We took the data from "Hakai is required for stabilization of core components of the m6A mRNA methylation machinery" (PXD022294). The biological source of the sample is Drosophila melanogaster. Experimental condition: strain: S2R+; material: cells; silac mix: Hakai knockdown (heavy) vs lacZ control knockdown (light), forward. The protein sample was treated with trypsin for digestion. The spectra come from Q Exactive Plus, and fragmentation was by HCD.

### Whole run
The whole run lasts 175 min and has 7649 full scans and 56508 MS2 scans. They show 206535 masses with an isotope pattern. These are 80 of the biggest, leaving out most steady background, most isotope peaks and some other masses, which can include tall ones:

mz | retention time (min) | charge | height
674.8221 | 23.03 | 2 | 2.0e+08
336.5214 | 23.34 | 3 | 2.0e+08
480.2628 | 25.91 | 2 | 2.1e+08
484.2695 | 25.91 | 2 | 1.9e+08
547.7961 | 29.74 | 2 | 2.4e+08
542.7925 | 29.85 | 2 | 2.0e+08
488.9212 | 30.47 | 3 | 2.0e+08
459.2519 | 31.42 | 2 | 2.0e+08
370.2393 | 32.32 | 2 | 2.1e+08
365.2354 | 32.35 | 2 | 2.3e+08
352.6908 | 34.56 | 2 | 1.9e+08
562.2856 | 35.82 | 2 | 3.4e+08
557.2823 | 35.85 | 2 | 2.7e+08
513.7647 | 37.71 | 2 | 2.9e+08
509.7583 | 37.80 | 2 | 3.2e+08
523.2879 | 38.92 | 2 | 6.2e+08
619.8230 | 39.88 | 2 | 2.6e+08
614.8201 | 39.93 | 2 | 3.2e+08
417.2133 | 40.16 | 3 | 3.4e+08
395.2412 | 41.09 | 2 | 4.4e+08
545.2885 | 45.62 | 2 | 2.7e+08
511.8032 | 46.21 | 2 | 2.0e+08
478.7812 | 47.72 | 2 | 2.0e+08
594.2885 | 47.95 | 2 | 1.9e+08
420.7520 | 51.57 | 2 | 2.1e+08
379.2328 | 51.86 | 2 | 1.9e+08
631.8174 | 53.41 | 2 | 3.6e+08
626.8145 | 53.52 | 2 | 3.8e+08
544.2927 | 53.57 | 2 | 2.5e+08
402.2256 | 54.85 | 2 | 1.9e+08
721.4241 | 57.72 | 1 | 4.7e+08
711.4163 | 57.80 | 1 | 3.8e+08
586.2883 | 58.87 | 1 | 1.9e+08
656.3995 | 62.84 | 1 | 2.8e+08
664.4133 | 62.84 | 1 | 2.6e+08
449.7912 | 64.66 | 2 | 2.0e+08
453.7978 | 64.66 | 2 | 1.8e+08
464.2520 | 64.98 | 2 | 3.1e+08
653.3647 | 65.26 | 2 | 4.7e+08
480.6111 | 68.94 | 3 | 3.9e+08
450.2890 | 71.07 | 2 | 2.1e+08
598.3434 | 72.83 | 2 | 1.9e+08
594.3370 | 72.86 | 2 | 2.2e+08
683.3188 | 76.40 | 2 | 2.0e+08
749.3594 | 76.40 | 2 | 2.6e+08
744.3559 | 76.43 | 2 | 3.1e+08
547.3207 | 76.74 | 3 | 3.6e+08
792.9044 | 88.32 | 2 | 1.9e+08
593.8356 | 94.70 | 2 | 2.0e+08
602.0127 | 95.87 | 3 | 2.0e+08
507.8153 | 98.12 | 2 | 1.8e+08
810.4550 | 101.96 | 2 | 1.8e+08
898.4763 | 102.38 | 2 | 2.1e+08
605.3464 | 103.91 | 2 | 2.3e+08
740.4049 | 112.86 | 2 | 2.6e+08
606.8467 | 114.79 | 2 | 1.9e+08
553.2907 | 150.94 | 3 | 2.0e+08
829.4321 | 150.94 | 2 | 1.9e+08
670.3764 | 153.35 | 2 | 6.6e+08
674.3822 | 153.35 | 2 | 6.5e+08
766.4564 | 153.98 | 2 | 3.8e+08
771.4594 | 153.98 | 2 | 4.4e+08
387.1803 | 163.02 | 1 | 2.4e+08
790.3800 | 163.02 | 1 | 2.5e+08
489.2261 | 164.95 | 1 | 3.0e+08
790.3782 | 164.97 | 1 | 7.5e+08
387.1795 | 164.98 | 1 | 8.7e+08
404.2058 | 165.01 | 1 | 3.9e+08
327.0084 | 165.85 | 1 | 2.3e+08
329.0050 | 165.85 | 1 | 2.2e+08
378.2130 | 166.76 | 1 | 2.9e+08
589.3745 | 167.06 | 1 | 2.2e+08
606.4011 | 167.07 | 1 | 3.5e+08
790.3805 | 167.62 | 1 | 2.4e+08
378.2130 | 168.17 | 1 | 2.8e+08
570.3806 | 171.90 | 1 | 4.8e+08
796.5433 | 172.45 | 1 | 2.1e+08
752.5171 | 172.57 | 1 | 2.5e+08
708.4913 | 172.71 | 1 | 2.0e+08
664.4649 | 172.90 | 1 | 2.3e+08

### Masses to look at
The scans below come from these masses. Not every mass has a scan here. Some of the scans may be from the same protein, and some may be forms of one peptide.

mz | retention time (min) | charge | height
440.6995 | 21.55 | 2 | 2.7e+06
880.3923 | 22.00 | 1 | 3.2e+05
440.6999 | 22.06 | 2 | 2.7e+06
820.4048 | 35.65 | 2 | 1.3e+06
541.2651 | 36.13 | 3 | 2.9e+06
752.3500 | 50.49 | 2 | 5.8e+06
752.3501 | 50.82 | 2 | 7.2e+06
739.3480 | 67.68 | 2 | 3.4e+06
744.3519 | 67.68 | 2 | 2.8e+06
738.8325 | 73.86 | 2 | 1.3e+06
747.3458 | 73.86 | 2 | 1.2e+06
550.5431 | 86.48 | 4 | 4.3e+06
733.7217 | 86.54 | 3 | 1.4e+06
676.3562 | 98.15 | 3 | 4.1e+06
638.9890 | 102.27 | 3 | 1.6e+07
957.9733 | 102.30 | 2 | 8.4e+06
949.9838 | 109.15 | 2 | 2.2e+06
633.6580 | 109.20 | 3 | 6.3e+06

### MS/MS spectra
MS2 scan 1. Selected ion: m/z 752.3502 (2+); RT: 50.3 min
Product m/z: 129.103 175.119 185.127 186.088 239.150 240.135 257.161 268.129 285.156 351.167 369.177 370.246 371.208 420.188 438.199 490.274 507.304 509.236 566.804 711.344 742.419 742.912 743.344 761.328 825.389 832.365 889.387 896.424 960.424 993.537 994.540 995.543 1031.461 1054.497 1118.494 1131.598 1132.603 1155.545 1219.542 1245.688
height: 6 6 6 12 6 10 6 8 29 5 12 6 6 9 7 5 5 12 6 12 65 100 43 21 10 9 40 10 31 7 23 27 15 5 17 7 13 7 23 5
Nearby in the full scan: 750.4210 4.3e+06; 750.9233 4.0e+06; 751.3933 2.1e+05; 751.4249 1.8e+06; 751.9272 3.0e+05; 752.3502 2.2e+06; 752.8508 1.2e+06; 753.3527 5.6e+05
Ions assigned: 185.127 (y1+ +R(+10)) | 371.208 (y2+ +W) | 761.328 (y6+) | 832.365 (y7+ +A) | 889.387 (y8+ +G) | 960.424 (y9+ +A) | 1031.461 (y10+ +A) | 1118.494 (y11+ +S) | 1219.542 (y12+ +T) | 186.088 (b2+ +QG) | 285.156 (b3+ +V) | 825.389 (y8-CH4SO+) | 896.424 (y9-CH4SO+) | 1054.497 (y11-CH4SO+) | 1155.545 (y12-CH4SO+) | 268.129 (b3-NH3+) | 369.177 (b4-NH3+) | 257.161 (a3+) | 743.344 (precursor-H2O++)
Shortlist: {"QGVTSAAGAGGM(ox)EWR(+10)": "very strong, 98%"}
From: Protein ROP (Rop, Q07327)

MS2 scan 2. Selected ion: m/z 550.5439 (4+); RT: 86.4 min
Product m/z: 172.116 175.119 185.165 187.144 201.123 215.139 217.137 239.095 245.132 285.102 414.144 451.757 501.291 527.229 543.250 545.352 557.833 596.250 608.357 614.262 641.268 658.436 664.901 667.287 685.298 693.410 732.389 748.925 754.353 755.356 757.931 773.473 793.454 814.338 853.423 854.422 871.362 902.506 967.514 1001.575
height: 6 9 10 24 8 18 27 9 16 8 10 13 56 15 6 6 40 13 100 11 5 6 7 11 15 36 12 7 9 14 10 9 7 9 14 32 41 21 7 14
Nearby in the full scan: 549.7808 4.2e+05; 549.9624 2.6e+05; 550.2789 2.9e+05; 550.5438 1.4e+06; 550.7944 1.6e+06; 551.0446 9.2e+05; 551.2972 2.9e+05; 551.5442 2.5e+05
Ions assigned: 175.119 (y1+ +R) | 545.352 (y4+ +NKK) | 658.436 (y5+ +I) | 902.506 (y7+ +ED) | 451.757 (y7++) | 1001.575 (y8+ +V) | 501.291 (y8++) | 557.833 (y9++ +L) | 608.357 (y10++ +T) | 664.901 (y11++ +I) | 693.410 (y12++ +G) | 757.931 (y13++ +E) | 793.454 (y14++ +A) | 285.102 (b2+ +M(ox)H) | 414.144 (b3+ +E) | 527.229 (b4+ +I) | 614.262 (b5+ +S) | 685.298 (b6+ +A) | 814.338 (b7+ +E) | 871.362 (b8+ +G) | 543.250 (b10++ +IT) | 748.925 (y13-H2O++) | 596.250 (b5-H2O+) | 667.287 (b6-H2O+) | 187.144 (IT-CO internal) | 201.123 (IS internal) | 215.139 (IT internal)
Shortlist: {"M(ox)HEISAEGITLVEDINKKR": "very strong, 99%"}
From: Protein ROP (Rop, Q07327)

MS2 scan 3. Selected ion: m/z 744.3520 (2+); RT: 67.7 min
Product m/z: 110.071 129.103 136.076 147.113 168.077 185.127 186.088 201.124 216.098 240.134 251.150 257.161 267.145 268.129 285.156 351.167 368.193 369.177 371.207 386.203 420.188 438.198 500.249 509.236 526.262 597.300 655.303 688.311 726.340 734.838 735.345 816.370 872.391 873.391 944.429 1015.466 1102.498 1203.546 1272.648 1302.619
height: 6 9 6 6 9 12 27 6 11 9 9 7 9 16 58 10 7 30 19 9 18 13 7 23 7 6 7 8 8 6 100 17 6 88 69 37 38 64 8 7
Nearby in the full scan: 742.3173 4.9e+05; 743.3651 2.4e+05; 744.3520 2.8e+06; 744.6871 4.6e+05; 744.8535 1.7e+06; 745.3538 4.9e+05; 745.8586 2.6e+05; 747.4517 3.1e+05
Compared with scan 1, the neutral mass is about 16.00 Da lighter. Shared peaks include that scan's b2+, b3+, y1+ and y2+. Shifted by that mass: scan 1's y7+ to 816.370, y8+ to 873.391, y9+ to 944.429, y10+ to 1015.466, y11+ to 1102.498.
Ions assigned: 185.127 (y1+ +R(+10)) | 371.207 (y2+ +W) | 500.249 (y3+ +E) | 688.311 (y5+ +GM) | 816.370 (y7+ +AG) | 873.391 (y8+ +G) | 944.429 (y9+ +A) | 1015.466 (y10+ +A) | 1102.498 (y11+ +S) | 1203.546 (y12+ +T) | 1302.619 (y13+ +V) | 186.088 (b2+ +QG) | 285.156 (b3+ +V) | 386.203 (b4+ +T) | 168.077 (b2-H2O+) | 267.145 (b3-H2O+) | 268.129 (b3-NH3+) | 368.193 (b4-H2O+) | 369.177 (b4-NH3+) | 526.262 (b6-H2O+) | 597.300 (b7-H2O+) | 655.303 (b8-NH3+) | 726.340 (b9-NH3+) | 257.161 (a3+) | 735.345 (precursor-H2O++) | 201.124 (VT internal)
Shortlist: {"QGVTSAAGAGGMEWR(+10)": "very strong, 99%"}
From: Protein ROP (Rop, Q07327)

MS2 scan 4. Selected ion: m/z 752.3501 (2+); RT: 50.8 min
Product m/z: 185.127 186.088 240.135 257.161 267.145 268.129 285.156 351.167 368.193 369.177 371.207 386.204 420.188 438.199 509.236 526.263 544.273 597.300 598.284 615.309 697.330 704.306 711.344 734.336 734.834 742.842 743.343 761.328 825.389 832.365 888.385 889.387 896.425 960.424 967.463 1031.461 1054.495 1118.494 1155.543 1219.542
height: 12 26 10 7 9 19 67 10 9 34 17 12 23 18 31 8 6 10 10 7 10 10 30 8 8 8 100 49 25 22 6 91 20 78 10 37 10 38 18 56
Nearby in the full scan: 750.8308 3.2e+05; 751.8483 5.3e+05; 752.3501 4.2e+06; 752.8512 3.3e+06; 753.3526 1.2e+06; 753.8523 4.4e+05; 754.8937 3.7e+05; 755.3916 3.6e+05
The same precursor as scan 1 and at about the same time. The peaks in common include scan 1's y2+, y6+, y7+, y8+, y9+, y10+, y11+ and y12+.
Ions assigned: 185.127 (y1+ +R(+10)) | 371.207 (y2+ +W) | 704.306 (y5+ +GM(ox)E) | 761.328 (y6+ +G) | 832.365 (y7+ +A) | 889.387 (y8+ +G) | 960.424 (y9+ +A) | 1031.461 (y10+ +A) | 1118.494 (y11+ +S) | 1219.542 (y12+ +T) | 186.088 (b2+ +QG) | 285.156 (b3+ +V) | 386.204 (b4+ +T) | 544.273 (b6+ +SA) | 615.309 (b7+ +A) | 697.330 (y6-CH4SO+) | 825.389 (y8-CH4SO+) | 896.425 (y9-CH4SO+) | 967.463 (y10-CH4SO+) | 1054.495 (y11-CH4SO+) | 1155.543 (y12-CH4SO+) | 267.145 (b3-H2O+) | 268.129 (b3-NH3+) | 368.193 (b4-H2O+) | 369.177 (b4-NH3+) | 526.263 (b6-H2O+) | 597.300 (b7-H2O+) | 598.284 (b7-NH3+) | 257.161 (a3+) | 743.343 (precursor-H2O++)
Shortlist: {"QGVTSAAGAGGM(ox)EWR(+10)": "very strong, 98%"}
From: Protein ROP (Rop, Q07327)

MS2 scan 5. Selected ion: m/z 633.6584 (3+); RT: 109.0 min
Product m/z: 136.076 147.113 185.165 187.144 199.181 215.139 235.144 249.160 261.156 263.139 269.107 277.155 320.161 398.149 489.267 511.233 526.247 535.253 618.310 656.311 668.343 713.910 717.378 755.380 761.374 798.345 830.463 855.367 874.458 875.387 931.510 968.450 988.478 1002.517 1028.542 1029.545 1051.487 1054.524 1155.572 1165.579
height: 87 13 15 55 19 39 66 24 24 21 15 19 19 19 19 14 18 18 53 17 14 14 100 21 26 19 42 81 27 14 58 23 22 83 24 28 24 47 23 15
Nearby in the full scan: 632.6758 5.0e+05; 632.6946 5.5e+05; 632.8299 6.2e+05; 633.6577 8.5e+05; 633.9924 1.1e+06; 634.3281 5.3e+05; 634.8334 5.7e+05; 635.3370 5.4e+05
Ions assigned: 147.113 (y1+ +K) | 261.156 (y2+ +N) | 489.267 (y4+ +DI) | 618.310 (y5+ +E) | 717.378 (y6+ +V) | 830.463 (y7+ +L) | 931.510 (y8+ +T) | 269.107 (b2+ +MH) | 398.149 (b3+ +E) | 511.233 (b4+ +I) | 798.345 (b7+ +SAE) | 855.367 (b8+ +G) | 968.450 (b9+ +I) | 535.253 (b10++ +T) | 1051.487 (b10-H2O+) | 526.247 (b10-H2O++) | 187.144 (IT-CO internal) | 215.139 (IT internal)
Shortlist: {"MHEISAEGITLVEDINK": "very strong, 99%"}
From: Protein ROP (Rop, Q07327)

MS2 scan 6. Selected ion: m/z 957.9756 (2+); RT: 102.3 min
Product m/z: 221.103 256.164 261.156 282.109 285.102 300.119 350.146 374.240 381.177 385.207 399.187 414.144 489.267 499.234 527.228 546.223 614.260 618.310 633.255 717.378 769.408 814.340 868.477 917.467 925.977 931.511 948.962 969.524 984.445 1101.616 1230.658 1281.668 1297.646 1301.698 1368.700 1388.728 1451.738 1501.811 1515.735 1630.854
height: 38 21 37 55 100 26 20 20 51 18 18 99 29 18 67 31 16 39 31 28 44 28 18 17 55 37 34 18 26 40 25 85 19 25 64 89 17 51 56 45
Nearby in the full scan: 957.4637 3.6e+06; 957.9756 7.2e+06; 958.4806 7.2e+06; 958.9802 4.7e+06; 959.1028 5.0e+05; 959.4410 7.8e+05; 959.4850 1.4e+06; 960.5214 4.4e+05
Against scan 5, the neutral mass is about 15.98 Da heavier. The peaks in common include scan 5's y2+, y4+, y5+, y6+ and y8+. Moved by the same mass: scan 5's b4+ to 527.228, b7+ to 814.340, b9+ to 984.445.
Ions assigned: 261.156 (y2+ +NK) | 374.240 (y3+ +I) | 489.267 (y4+ +D) | 618.310 (y5+ +E) | 717.378 (y6+ +V) | 931.511 (y8+ +TL) | 1101.616 (y10+ +GI) | 1230.658 (y11+ +E) | 1301.698 (y12+ +A) | 1388.728 (y13+ +S) | 1501.811 (y14+ +I) | 1630.854 (y15+ +E) | 285.102 (b2+ +M(ox)H) | 414.144 (b3+ +E) | 527.228 (b4+ +I) | 614.260 (b5+ +S) | 814.340 (b7+ +AE) | 984.445 (b9+ +GI) | 1297.646 (b12+ +TLV) | 221.103 (b2-CH4SO+) | 350.146 (b3-CH4SO+) | 499.234 (a4+) | 925.977 (precursor-CH4SO++)
Shortlist: {"M(ox)HEISAEGITLVEDINK": "strong, 90%"}
From: Protein ROP (Rop, Q07327)

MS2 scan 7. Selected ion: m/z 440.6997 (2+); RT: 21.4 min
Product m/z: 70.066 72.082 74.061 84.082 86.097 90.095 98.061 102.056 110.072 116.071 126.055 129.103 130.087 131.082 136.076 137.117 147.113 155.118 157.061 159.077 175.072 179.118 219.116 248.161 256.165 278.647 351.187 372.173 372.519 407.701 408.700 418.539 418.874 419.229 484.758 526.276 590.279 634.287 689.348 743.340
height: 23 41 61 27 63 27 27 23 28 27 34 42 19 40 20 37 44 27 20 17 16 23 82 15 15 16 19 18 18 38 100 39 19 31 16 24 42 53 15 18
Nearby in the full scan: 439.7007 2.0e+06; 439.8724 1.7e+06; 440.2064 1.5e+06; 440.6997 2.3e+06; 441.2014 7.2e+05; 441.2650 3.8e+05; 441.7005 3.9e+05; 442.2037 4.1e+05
Ions assigned: 147.113 (y1+ +K) | 248.161 (y2+ +T) | 634.287 (y5+ +SAC(nem)) | 129.103 (y1-H2O+) | 130.087 (y1-NH3+) | 219.116 (a2+) | 408.700 (precursor-CH4SO++) | 72.082 (imm. V) | 74.061 (imm. T) | 84.082 (imm. K-NH3)
Shortlist: {"M(ox)VSAC(nem)TK": "very strong, 99%"}
From: Protein ROP (Rop, Q07327)

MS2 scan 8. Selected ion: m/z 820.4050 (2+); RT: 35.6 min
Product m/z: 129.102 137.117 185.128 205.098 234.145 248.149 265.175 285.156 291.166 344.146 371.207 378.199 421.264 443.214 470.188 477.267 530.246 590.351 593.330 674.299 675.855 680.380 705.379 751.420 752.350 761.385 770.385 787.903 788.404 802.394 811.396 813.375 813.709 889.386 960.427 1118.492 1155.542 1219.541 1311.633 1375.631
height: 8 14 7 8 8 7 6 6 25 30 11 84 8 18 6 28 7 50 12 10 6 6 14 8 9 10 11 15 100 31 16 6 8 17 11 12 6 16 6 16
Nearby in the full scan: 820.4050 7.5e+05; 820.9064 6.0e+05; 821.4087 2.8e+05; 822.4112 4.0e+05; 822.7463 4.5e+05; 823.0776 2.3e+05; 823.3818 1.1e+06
Relative to scan 1, this peptide measures about 136.11 Da heavier. The peaks in common include scan 1's y1+, y2+, y8+, y9+, y11+ and y12+. Moved by the same mass: scan 1's b3+ to 421.264 (b4+ here).
Ions assigned: 185.128 (y1+ +R(+10)) | 371.207 (y2+ +W) | 889.386 (y8+) | 960.427 (y9+ +A) | 1118.492 (y11+ +SA) | 1219.541 (y12+ +T) | 1375.631 (y14+ +GV) | 752.350 (y15++ +Q) | 265.175 (b2+ +K(+8)Q) | 421.264 (b4+ +GV) | 680.380 (b7+ +TSA) | 751.420 (b8+ +A) | 1155.542 (y12-CH4SO+) | 1311.633 (y14-CH4SO+) | 248.149 (b2-NH3+) | 788.404 (precursor-CH4SO++) | 811.396 (precursor-H2O++) | 285.156 (QGV internal)
Shortlist: {"K(+8)QGVTSAAGAGGM(ox)EWR(+10)": "very strong, 98%"}
From: Protein ROP (Rop, Q07327)

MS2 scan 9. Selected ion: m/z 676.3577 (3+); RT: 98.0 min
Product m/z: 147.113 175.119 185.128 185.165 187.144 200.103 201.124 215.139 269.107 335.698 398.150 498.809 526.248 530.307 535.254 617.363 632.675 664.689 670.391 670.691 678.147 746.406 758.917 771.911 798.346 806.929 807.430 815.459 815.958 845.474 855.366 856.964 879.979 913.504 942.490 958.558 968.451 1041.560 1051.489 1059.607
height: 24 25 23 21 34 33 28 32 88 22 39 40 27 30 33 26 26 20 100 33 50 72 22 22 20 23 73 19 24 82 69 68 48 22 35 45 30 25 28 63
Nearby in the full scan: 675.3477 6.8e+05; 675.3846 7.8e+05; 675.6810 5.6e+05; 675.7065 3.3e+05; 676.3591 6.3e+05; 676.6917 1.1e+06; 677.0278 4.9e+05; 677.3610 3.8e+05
Compared with scan 5, this peptide measures about 128.10 Da heavier. Shared peaks include that scan's b2+, b3+, b7+, b8+, b9+, b10++ and y1+. Moved by the same mass: that scan's y4+ to 617.363 (y5+ here), y5+ to 746.406 (y6+ here), y6+ to 845.474 (y7+ here), y7+ to 958.558 (y8+ here), y8+ to 1059.607 (y9+ here).
Ions assigned: 147.113 (y1+ +K) | 617.363 (y5+) | 746.406 (y6+ +E) | 845.474 (y7+ +V) | 958.558 (y8+ +L) | 1059.607 (y9+ +T) | 530.307 (y9++) | 758.917 (y14++) | 815.459 (y15++ +I) | 879.979 (y16++ +E) | 632.675 (y17+++ +H) | 269.107 (b2+ +MH) | 398.150 (b3+ +E) | 798.346 (b7+) | 855.366 (b8+ +G) | 968.451 (b9+ +I) | 535.254 (b10++ +T) | 1051.489 (b10-H2O+) | 526.248 (b10-H2O++) | 187.144 (IT-CO internal) | 201.124 (IS internal) | 215.139 (IT internal) | 815.958 (y15++ 13C)
Shortlist: {"MHEISAEGITLVEDINKK": "very strong, 99%"}
From: Protein ROP (Rop, Q07327)

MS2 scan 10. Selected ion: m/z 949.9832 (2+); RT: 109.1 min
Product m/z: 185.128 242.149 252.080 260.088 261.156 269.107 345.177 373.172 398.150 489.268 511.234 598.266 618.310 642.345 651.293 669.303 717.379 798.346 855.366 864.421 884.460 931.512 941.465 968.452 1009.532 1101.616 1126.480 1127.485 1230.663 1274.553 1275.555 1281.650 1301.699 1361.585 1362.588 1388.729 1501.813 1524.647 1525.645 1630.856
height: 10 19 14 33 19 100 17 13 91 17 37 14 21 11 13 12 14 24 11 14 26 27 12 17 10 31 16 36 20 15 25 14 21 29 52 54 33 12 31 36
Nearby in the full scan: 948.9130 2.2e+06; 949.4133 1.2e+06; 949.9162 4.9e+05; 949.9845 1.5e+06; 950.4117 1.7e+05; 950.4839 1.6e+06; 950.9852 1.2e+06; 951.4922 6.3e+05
Same neutral mass as scan 5, at another charge and at about the same time. Shared peaks include that scan's b7+, b8+, b9+, y2+, y4+, y5+, y6+ and y8+.
Ions assigned: 261.156 (y2+ +NK) | 489.268 (y4+ +DI) | 618.310 (y5+ +E) | 717.379 (y6+ +V) | 931.512 (y8+ +TL) | 1101.616 (y10+ +GI) | 1230.663 (y11+ +E) | 1301.699 (y12+ +A) | 1388.729 (y13+ +S) | 1501.813 (y14+ +I) | 1630.856 (y15+ +E) | 884.460 (y16++ +H) | 269.107 (b2+ +MH) | 398.150 (b3+ +E) | 511.234 (b4+ +I) | 598.266 (b5+ +S) | 669.303 (b6+ +A) | 798.346 (b7+ +E) | 855.366 (b8+ +G) | 968.452 (b9+ +I) | 1281.650 (b12+ +TLV) | 642.345 (y12-H2O++) | 651.293 (b6-H2O+) | 941.465 (precursor-NH3++)
Shortlist: {"MHEISAEGITLVEDINK": "very strong, 99%"}
From: Protein ROP (Rop, Q07327)

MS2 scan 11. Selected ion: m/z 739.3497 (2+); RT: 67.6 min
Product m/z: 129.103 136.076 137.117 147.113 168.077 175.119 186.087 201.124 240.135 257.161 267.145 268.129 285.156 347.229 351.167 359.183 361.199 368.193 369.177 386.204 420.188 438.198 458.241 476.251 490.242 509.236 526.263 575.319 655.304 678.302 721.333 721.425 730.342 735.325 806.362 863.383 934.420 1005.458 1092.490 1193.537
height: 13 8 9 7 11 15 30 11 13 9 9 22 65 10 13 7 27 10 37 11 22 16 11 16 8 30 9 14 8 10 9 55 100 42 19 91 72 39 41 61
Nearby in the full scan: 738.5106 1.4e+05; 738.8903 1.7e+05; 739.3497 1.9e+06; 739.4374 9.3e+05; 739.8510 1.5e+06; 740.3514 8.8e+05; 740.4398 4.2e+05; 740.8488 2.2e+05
Compared with scan 3, this peptide measures about 10.00 Da lighter. Shared peaks include that scan's b2+, b3+ and b4+. Shifted by that mass: scan 3's y1+ to 175.119, y2+ to 361.199, y3+ to 490.242, y5+ to 678.302, y7+ to 806.362.
Ions assigned: 175.119 (y1+ +R) | 361.199 (y2+ +W) | 490.242 (y3+ +E) | 678.302 (y5+ +GM) | 735.325 (y6+ +G) | 806.362 (y7+ +A) | 863.383 (y8+ +G) | 934.420 (y9+ +A) | 1005.458 (y10+ +A) | 1092.490 (y11+ +S) | 1193.537 (y12+ +T) | 186.087 (b2+ +QG) | 285.156 (b3+ +V) | 386.204 (b4+ +T) | 168.077 (b2-H2O+) | 267.145 (b3-H2O+) | 268.129 (b3-NH3+) | 368.193 (b4-H2O+) | 369.177 (b4-NH3+) | 526.263 (b6-H2O+) | 655.304 (b8-NH3+) | 257.161 (a3+) | 730.342 (precursor-H2O++) | 201.124 (VT internal)
Shortlist: {"QGVTSAAGAGGMEWR": "very strong, 99%"}
From: Protein ROP (Rop, Q07327)

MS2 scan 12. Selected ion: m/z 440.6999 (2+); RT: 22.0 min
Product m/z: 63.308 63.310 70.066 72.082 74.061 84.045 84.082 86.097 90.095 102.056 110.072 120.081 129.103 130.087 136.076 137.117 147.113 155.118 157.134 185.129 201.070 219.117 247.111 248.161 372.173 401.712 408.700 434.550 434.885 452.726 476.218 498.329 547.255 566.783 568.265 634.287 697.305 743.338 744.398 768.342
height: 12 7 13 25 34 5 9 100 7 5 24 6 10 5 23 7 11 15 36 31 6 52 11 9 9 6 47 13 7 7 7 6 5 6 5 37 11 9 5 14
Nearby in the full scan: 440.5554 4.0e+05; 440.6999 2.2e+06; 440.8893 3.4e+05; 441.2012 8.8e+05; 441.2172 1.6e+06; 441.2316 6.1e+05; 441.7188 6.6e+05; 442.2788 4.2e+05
Same precursor as scan 7. Recurring here: scan 7's y1+, y2+ and y5+.
Ions assigned: 147.113 (y1+ +K) | 248.161 (y2+ +T) | 476.218 (y3+ +C(nem)) | 547.255 (y4+ +A) | 634.287 (y5+ +S) | 247.111 (b2+ +M(ox)V) | 129.103 (y1-H2O+) | 130.087 (y1-NH3+) | 219.117 (a2+) | 408.700 (precursor-CH4SO++) | 72.082 (imm. V) | 74.061 (imm. T) | 84.082 (imm. K-NH3)
Shortlist: {"M(ox)VSAC(nem)TK": "very strong, 99%"}
From: Protein ROP (Rop, Q07327)

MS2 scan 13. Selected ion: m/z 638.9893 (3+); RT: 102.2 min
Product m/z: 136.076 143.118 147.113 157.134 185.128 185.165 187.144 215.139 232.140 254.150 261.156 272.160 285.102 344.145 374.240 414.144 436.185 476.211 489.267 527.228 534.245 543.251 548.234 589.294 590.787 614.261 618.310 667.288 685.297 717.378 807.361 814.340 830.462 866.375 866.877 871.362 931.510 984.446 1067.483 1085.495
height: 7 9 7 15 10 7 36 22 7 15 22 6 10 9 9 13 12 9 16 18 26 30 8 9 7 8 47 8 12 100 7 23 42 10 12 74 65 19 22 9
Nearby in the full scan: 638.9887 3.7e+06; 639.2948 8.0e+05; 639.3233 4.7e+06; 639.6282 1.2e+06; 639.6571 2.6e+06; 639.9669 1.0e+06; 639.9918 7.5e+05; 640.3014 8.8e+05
The same neutral mass as scan 6, at another charge and at about the same time. Recurring here: that scan's b7+, b9+, y2+, y3+, y4+, y5+, y6+ and y8+.
Ions assigned: 147.113 (y1+ +K) | 261.156 (y2+ +N) | 374.240 (y3+ +I) | 489.267 (y4+ +D) | 618.310 (y5+ +E) | 717.378 (y6+ +V) | 830.462 (y7+ +L) | 931.510 (y8+ +T) | 285.102 (b2+ +M(ox)H) | 414.144 (b3+ +E) | 527.228 (b4+ +I) | 614.261 (b5+ +S) | 685.297 (b6+ +A) | 814.340 (b7+ +E) | 871.362 (b8+ +G) | 436.185 (b8++) | 984.446 (b9+ +I) | 1085.495 (b10+ +T) | 543.251 (b10++) | 667.288 (b6-H2O+) | 807.361 (b8-CH4SO+) | 1067.483 (b10-H2O+) | 534.245 (b10-H2O++) | 590.787 (b11-H2O++) | 187.144 (IT-CO internal) | 215.139 (IT internal) | 254.150 (ISA-H2O internal) | 272.160 (ISA internal) | 344.145 (VED internal)
Shortlist: {"M(ox)HEISAEGITLVEDINK": "very strong, 99%"}
From: Protein ROP (Rop, Q07327)

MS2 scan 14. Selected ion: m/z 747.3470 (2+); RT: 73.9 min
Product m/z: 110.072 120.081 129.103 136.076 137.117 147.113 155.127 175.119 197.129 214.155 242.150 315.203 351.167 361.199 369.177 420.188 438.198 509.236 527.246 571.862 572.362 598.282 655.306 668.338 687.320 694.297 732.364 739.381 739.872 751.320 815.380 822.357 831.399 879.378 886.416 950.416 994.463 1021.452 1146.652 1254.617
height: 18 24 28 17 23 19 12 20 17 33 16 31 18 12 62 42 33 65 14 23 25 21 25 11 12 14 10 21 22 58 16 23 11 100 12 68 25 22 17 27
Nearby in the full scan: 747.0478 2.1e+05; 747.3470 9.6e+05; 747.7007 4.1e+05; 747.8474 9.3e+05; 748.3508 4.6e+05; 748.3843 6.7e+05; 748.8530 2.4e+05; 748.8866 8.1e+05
Compared with scan 4, this peptide measures about 10.01 Da lighter. Moved by the same mass: scan 4's y1+ to 175.119, y2+ to 361.199, y5+ to 694.297, y6+ to 751.320, y7+ to 822.357.
Ions assigned: 175.119 (y1+ +R) | 361.199 (y2+ +W) | 694.297 (y5+ +GM(ox)E) | 751.320 (y6+ +G) | 822.357 (y7+ +A) | 879.378 (y8+ +G) | 950.416 (y9+ +A) | 1021.452 (y10+ +A) | 687.320 (y6-CH4SO+) | 815.380 (y8-CH4SO+) | 886.416 (y9-CH4SO+) | 369.177 (b4-NH3+) | 527.246 (b6-NH3+) | 598.282 (b7-NH3+) | 655.306 (b8-NH3+)
Shortlist: {"QGVTSAAGAGGM(ox)EWR": "very strong, 99%"}
From: Protein ROP (Rop, Q07327)

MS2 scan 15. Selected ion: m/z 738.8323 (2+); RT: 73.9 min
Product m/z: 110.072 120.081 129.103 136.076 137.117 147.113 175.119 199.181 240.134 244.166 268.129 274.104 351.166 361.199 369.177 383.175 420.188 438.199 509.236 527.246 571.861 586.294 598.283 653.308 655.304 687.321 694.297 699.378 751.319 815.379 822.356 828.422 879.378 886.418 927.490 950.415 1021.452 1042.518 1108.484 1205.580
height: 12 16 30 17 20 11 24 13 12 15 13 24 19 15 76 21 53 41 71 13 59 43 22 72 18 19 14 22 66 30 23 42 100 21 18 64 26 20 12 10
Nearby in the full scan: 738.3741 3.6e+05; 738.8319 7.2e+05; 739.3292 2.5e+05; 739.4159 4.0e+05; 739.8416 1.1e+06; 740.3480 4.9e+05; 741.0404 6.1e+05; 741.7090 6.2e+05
Compared with scan 14, the neutral mass is about 17.03 Da lighter. The peaks in common include that scan's y1+, y2+, y5+, y6+, y7+, y8+, y9+ and y10+.
Ions assigned: 175.119 (y1+ +R) | 361.199 (y2+ +W) | 694.297 (y5+ +GM(ox)E) | 751.319 (y6+ +G) | 822.356 (y7+ +A) | 879.378 (y8+ +G) | 950.415 (y9+ +A) | 1021.452 (y10+ +A) | 1108.484 (y11+ +S) | 268.129 (b3+ +(pyro)-QGV) | 369.177 (b4+ +T) | 527.246 (b6+ +SA) | 598.283 (b7+ +A) | 655.304 (b8+ +G) | 687.321 (y6-CH4SO+) | 815.379 (y8-CH4SO+) | 886.418 (y9-CH4SO+) | 351.166 (b4-H2O+) | 438.199 (b5-H2O+) | 509.236 (b6-H2O+) | 240.134 (a3+)
Shortlist: {"(pyro)-QGVTSAAGAGGM(ox)EWR": "very strong, 99%"}
From: Protein ROP (Rop, Q07327)

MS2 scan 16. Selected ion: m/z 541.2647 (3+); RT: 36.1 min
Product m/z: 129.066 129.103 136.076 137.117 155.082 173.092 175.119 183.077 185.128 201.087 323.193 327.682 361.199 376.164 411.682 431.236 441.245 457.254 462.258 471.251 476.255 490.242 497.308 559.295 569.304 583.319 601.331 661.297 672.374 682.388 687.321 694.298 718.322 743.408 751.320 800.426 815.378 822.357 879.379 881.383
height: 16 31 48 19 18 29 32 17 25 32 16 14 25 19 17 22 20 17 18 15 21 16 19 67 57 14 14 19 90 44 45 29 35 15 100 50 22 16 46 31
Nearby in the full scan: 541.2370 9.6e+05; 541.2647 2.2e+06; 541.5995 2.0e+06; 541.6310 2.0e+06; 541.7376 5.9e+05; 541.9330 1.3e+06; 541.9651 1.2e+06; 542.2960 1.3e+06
Against scan 14, the neutral mass is about 128.09 Da heavier. Recurring here: that scan's y1+, y2+, y5+, y6+, y7+ and y8+.
Ions assigned: 175.119 (y1+ +R) | 361.199 (y2+ +W) | 490.242 (y3+ +E) | 694.298 (y5+ +GM(ox)) | 751.320 (y6+ +G) | 376.164 (y6++) | 822.357 (y7+ +A) | 411.682 (y7++) | 879.379 (y8+ +G) | 601.331 (b6+) | 672.374 (b7+ +A) | 743.408 (b8+ +A) | 800.426 (b9+ +G) | 687.321 (y6-CH4SO+) | 815.378 (y8-CH4SO+) | 583.319 (b6-H2O+) | 327.682 (b7-H2O++) | 129.066 (AG internal)
Shortlist: {"KQGVTSAAGAGGM(ox)EWR": "very strong, 99%"}
From: Protein ROP (Rop, Q07327)

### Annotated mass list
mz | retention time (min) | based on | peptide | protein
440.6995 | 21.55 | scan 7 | M(ox)VSAC(nem)TK | Rop
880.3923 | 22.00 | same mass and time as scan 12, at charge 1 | M(ox)VSAC(nem)TK | Rop
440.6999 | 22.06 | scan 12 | M(ox)VSAC(nem)TK | Rop
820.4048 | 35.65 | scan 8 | K(+8)QGVTSAAGAGGM(ox)EWR(+10) | Rop
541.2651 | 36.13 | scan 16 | KQGVTSAAGAGGM(ox)EWR | Rop
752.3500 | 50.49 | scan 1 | QGVTSAAGAGGM(ox)EWR(+10) | Rop
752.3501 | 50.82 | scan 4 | QGVTSAAGAGGM(ox)EWR(+10) | Rop
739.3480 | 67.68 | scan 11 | QGVTSAAGAGGMEWR | Rop
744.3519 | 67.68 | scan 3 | QGVTSAAGAGGMEWR(+10) | Rop
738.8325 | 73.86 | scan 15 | (pyro)-QGVTSAAGAGGM(ox)EWR | Rop
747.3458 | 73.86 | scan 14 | QGVTSAAGAGGM(ox)EWR | Rop
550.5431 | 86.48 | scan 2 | M(ox)HEISAEGITLVEDINKKR | Rop
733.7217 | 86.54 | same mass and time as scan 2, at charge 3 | M(ox)HEISAEGITLVEDINKKR | Rop
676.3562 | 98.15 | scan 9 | MHEISAEGITLVEDINKK | Rop
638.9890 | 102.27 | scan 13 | M(ox)HEISAEGITLVEDINK | Rop
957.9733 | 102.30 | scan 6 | M(ox)HEISAEGITLVEDINK | Rop
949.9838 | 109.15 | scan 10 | MHEISAEGITLVEDINK | Rop
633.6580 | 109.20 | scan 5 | MHEISAEGITLVEDINK | Rop

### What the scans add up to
- Scans 1, 2, 3, 4, 5, 6, 7, 8, 9, 10, 11, 12, 13, 14, 15 and 16: 6 peptides of Protein ROP (Rop, Q07327). These scans cover residues 25-40 and 51-76 of its 597 residues.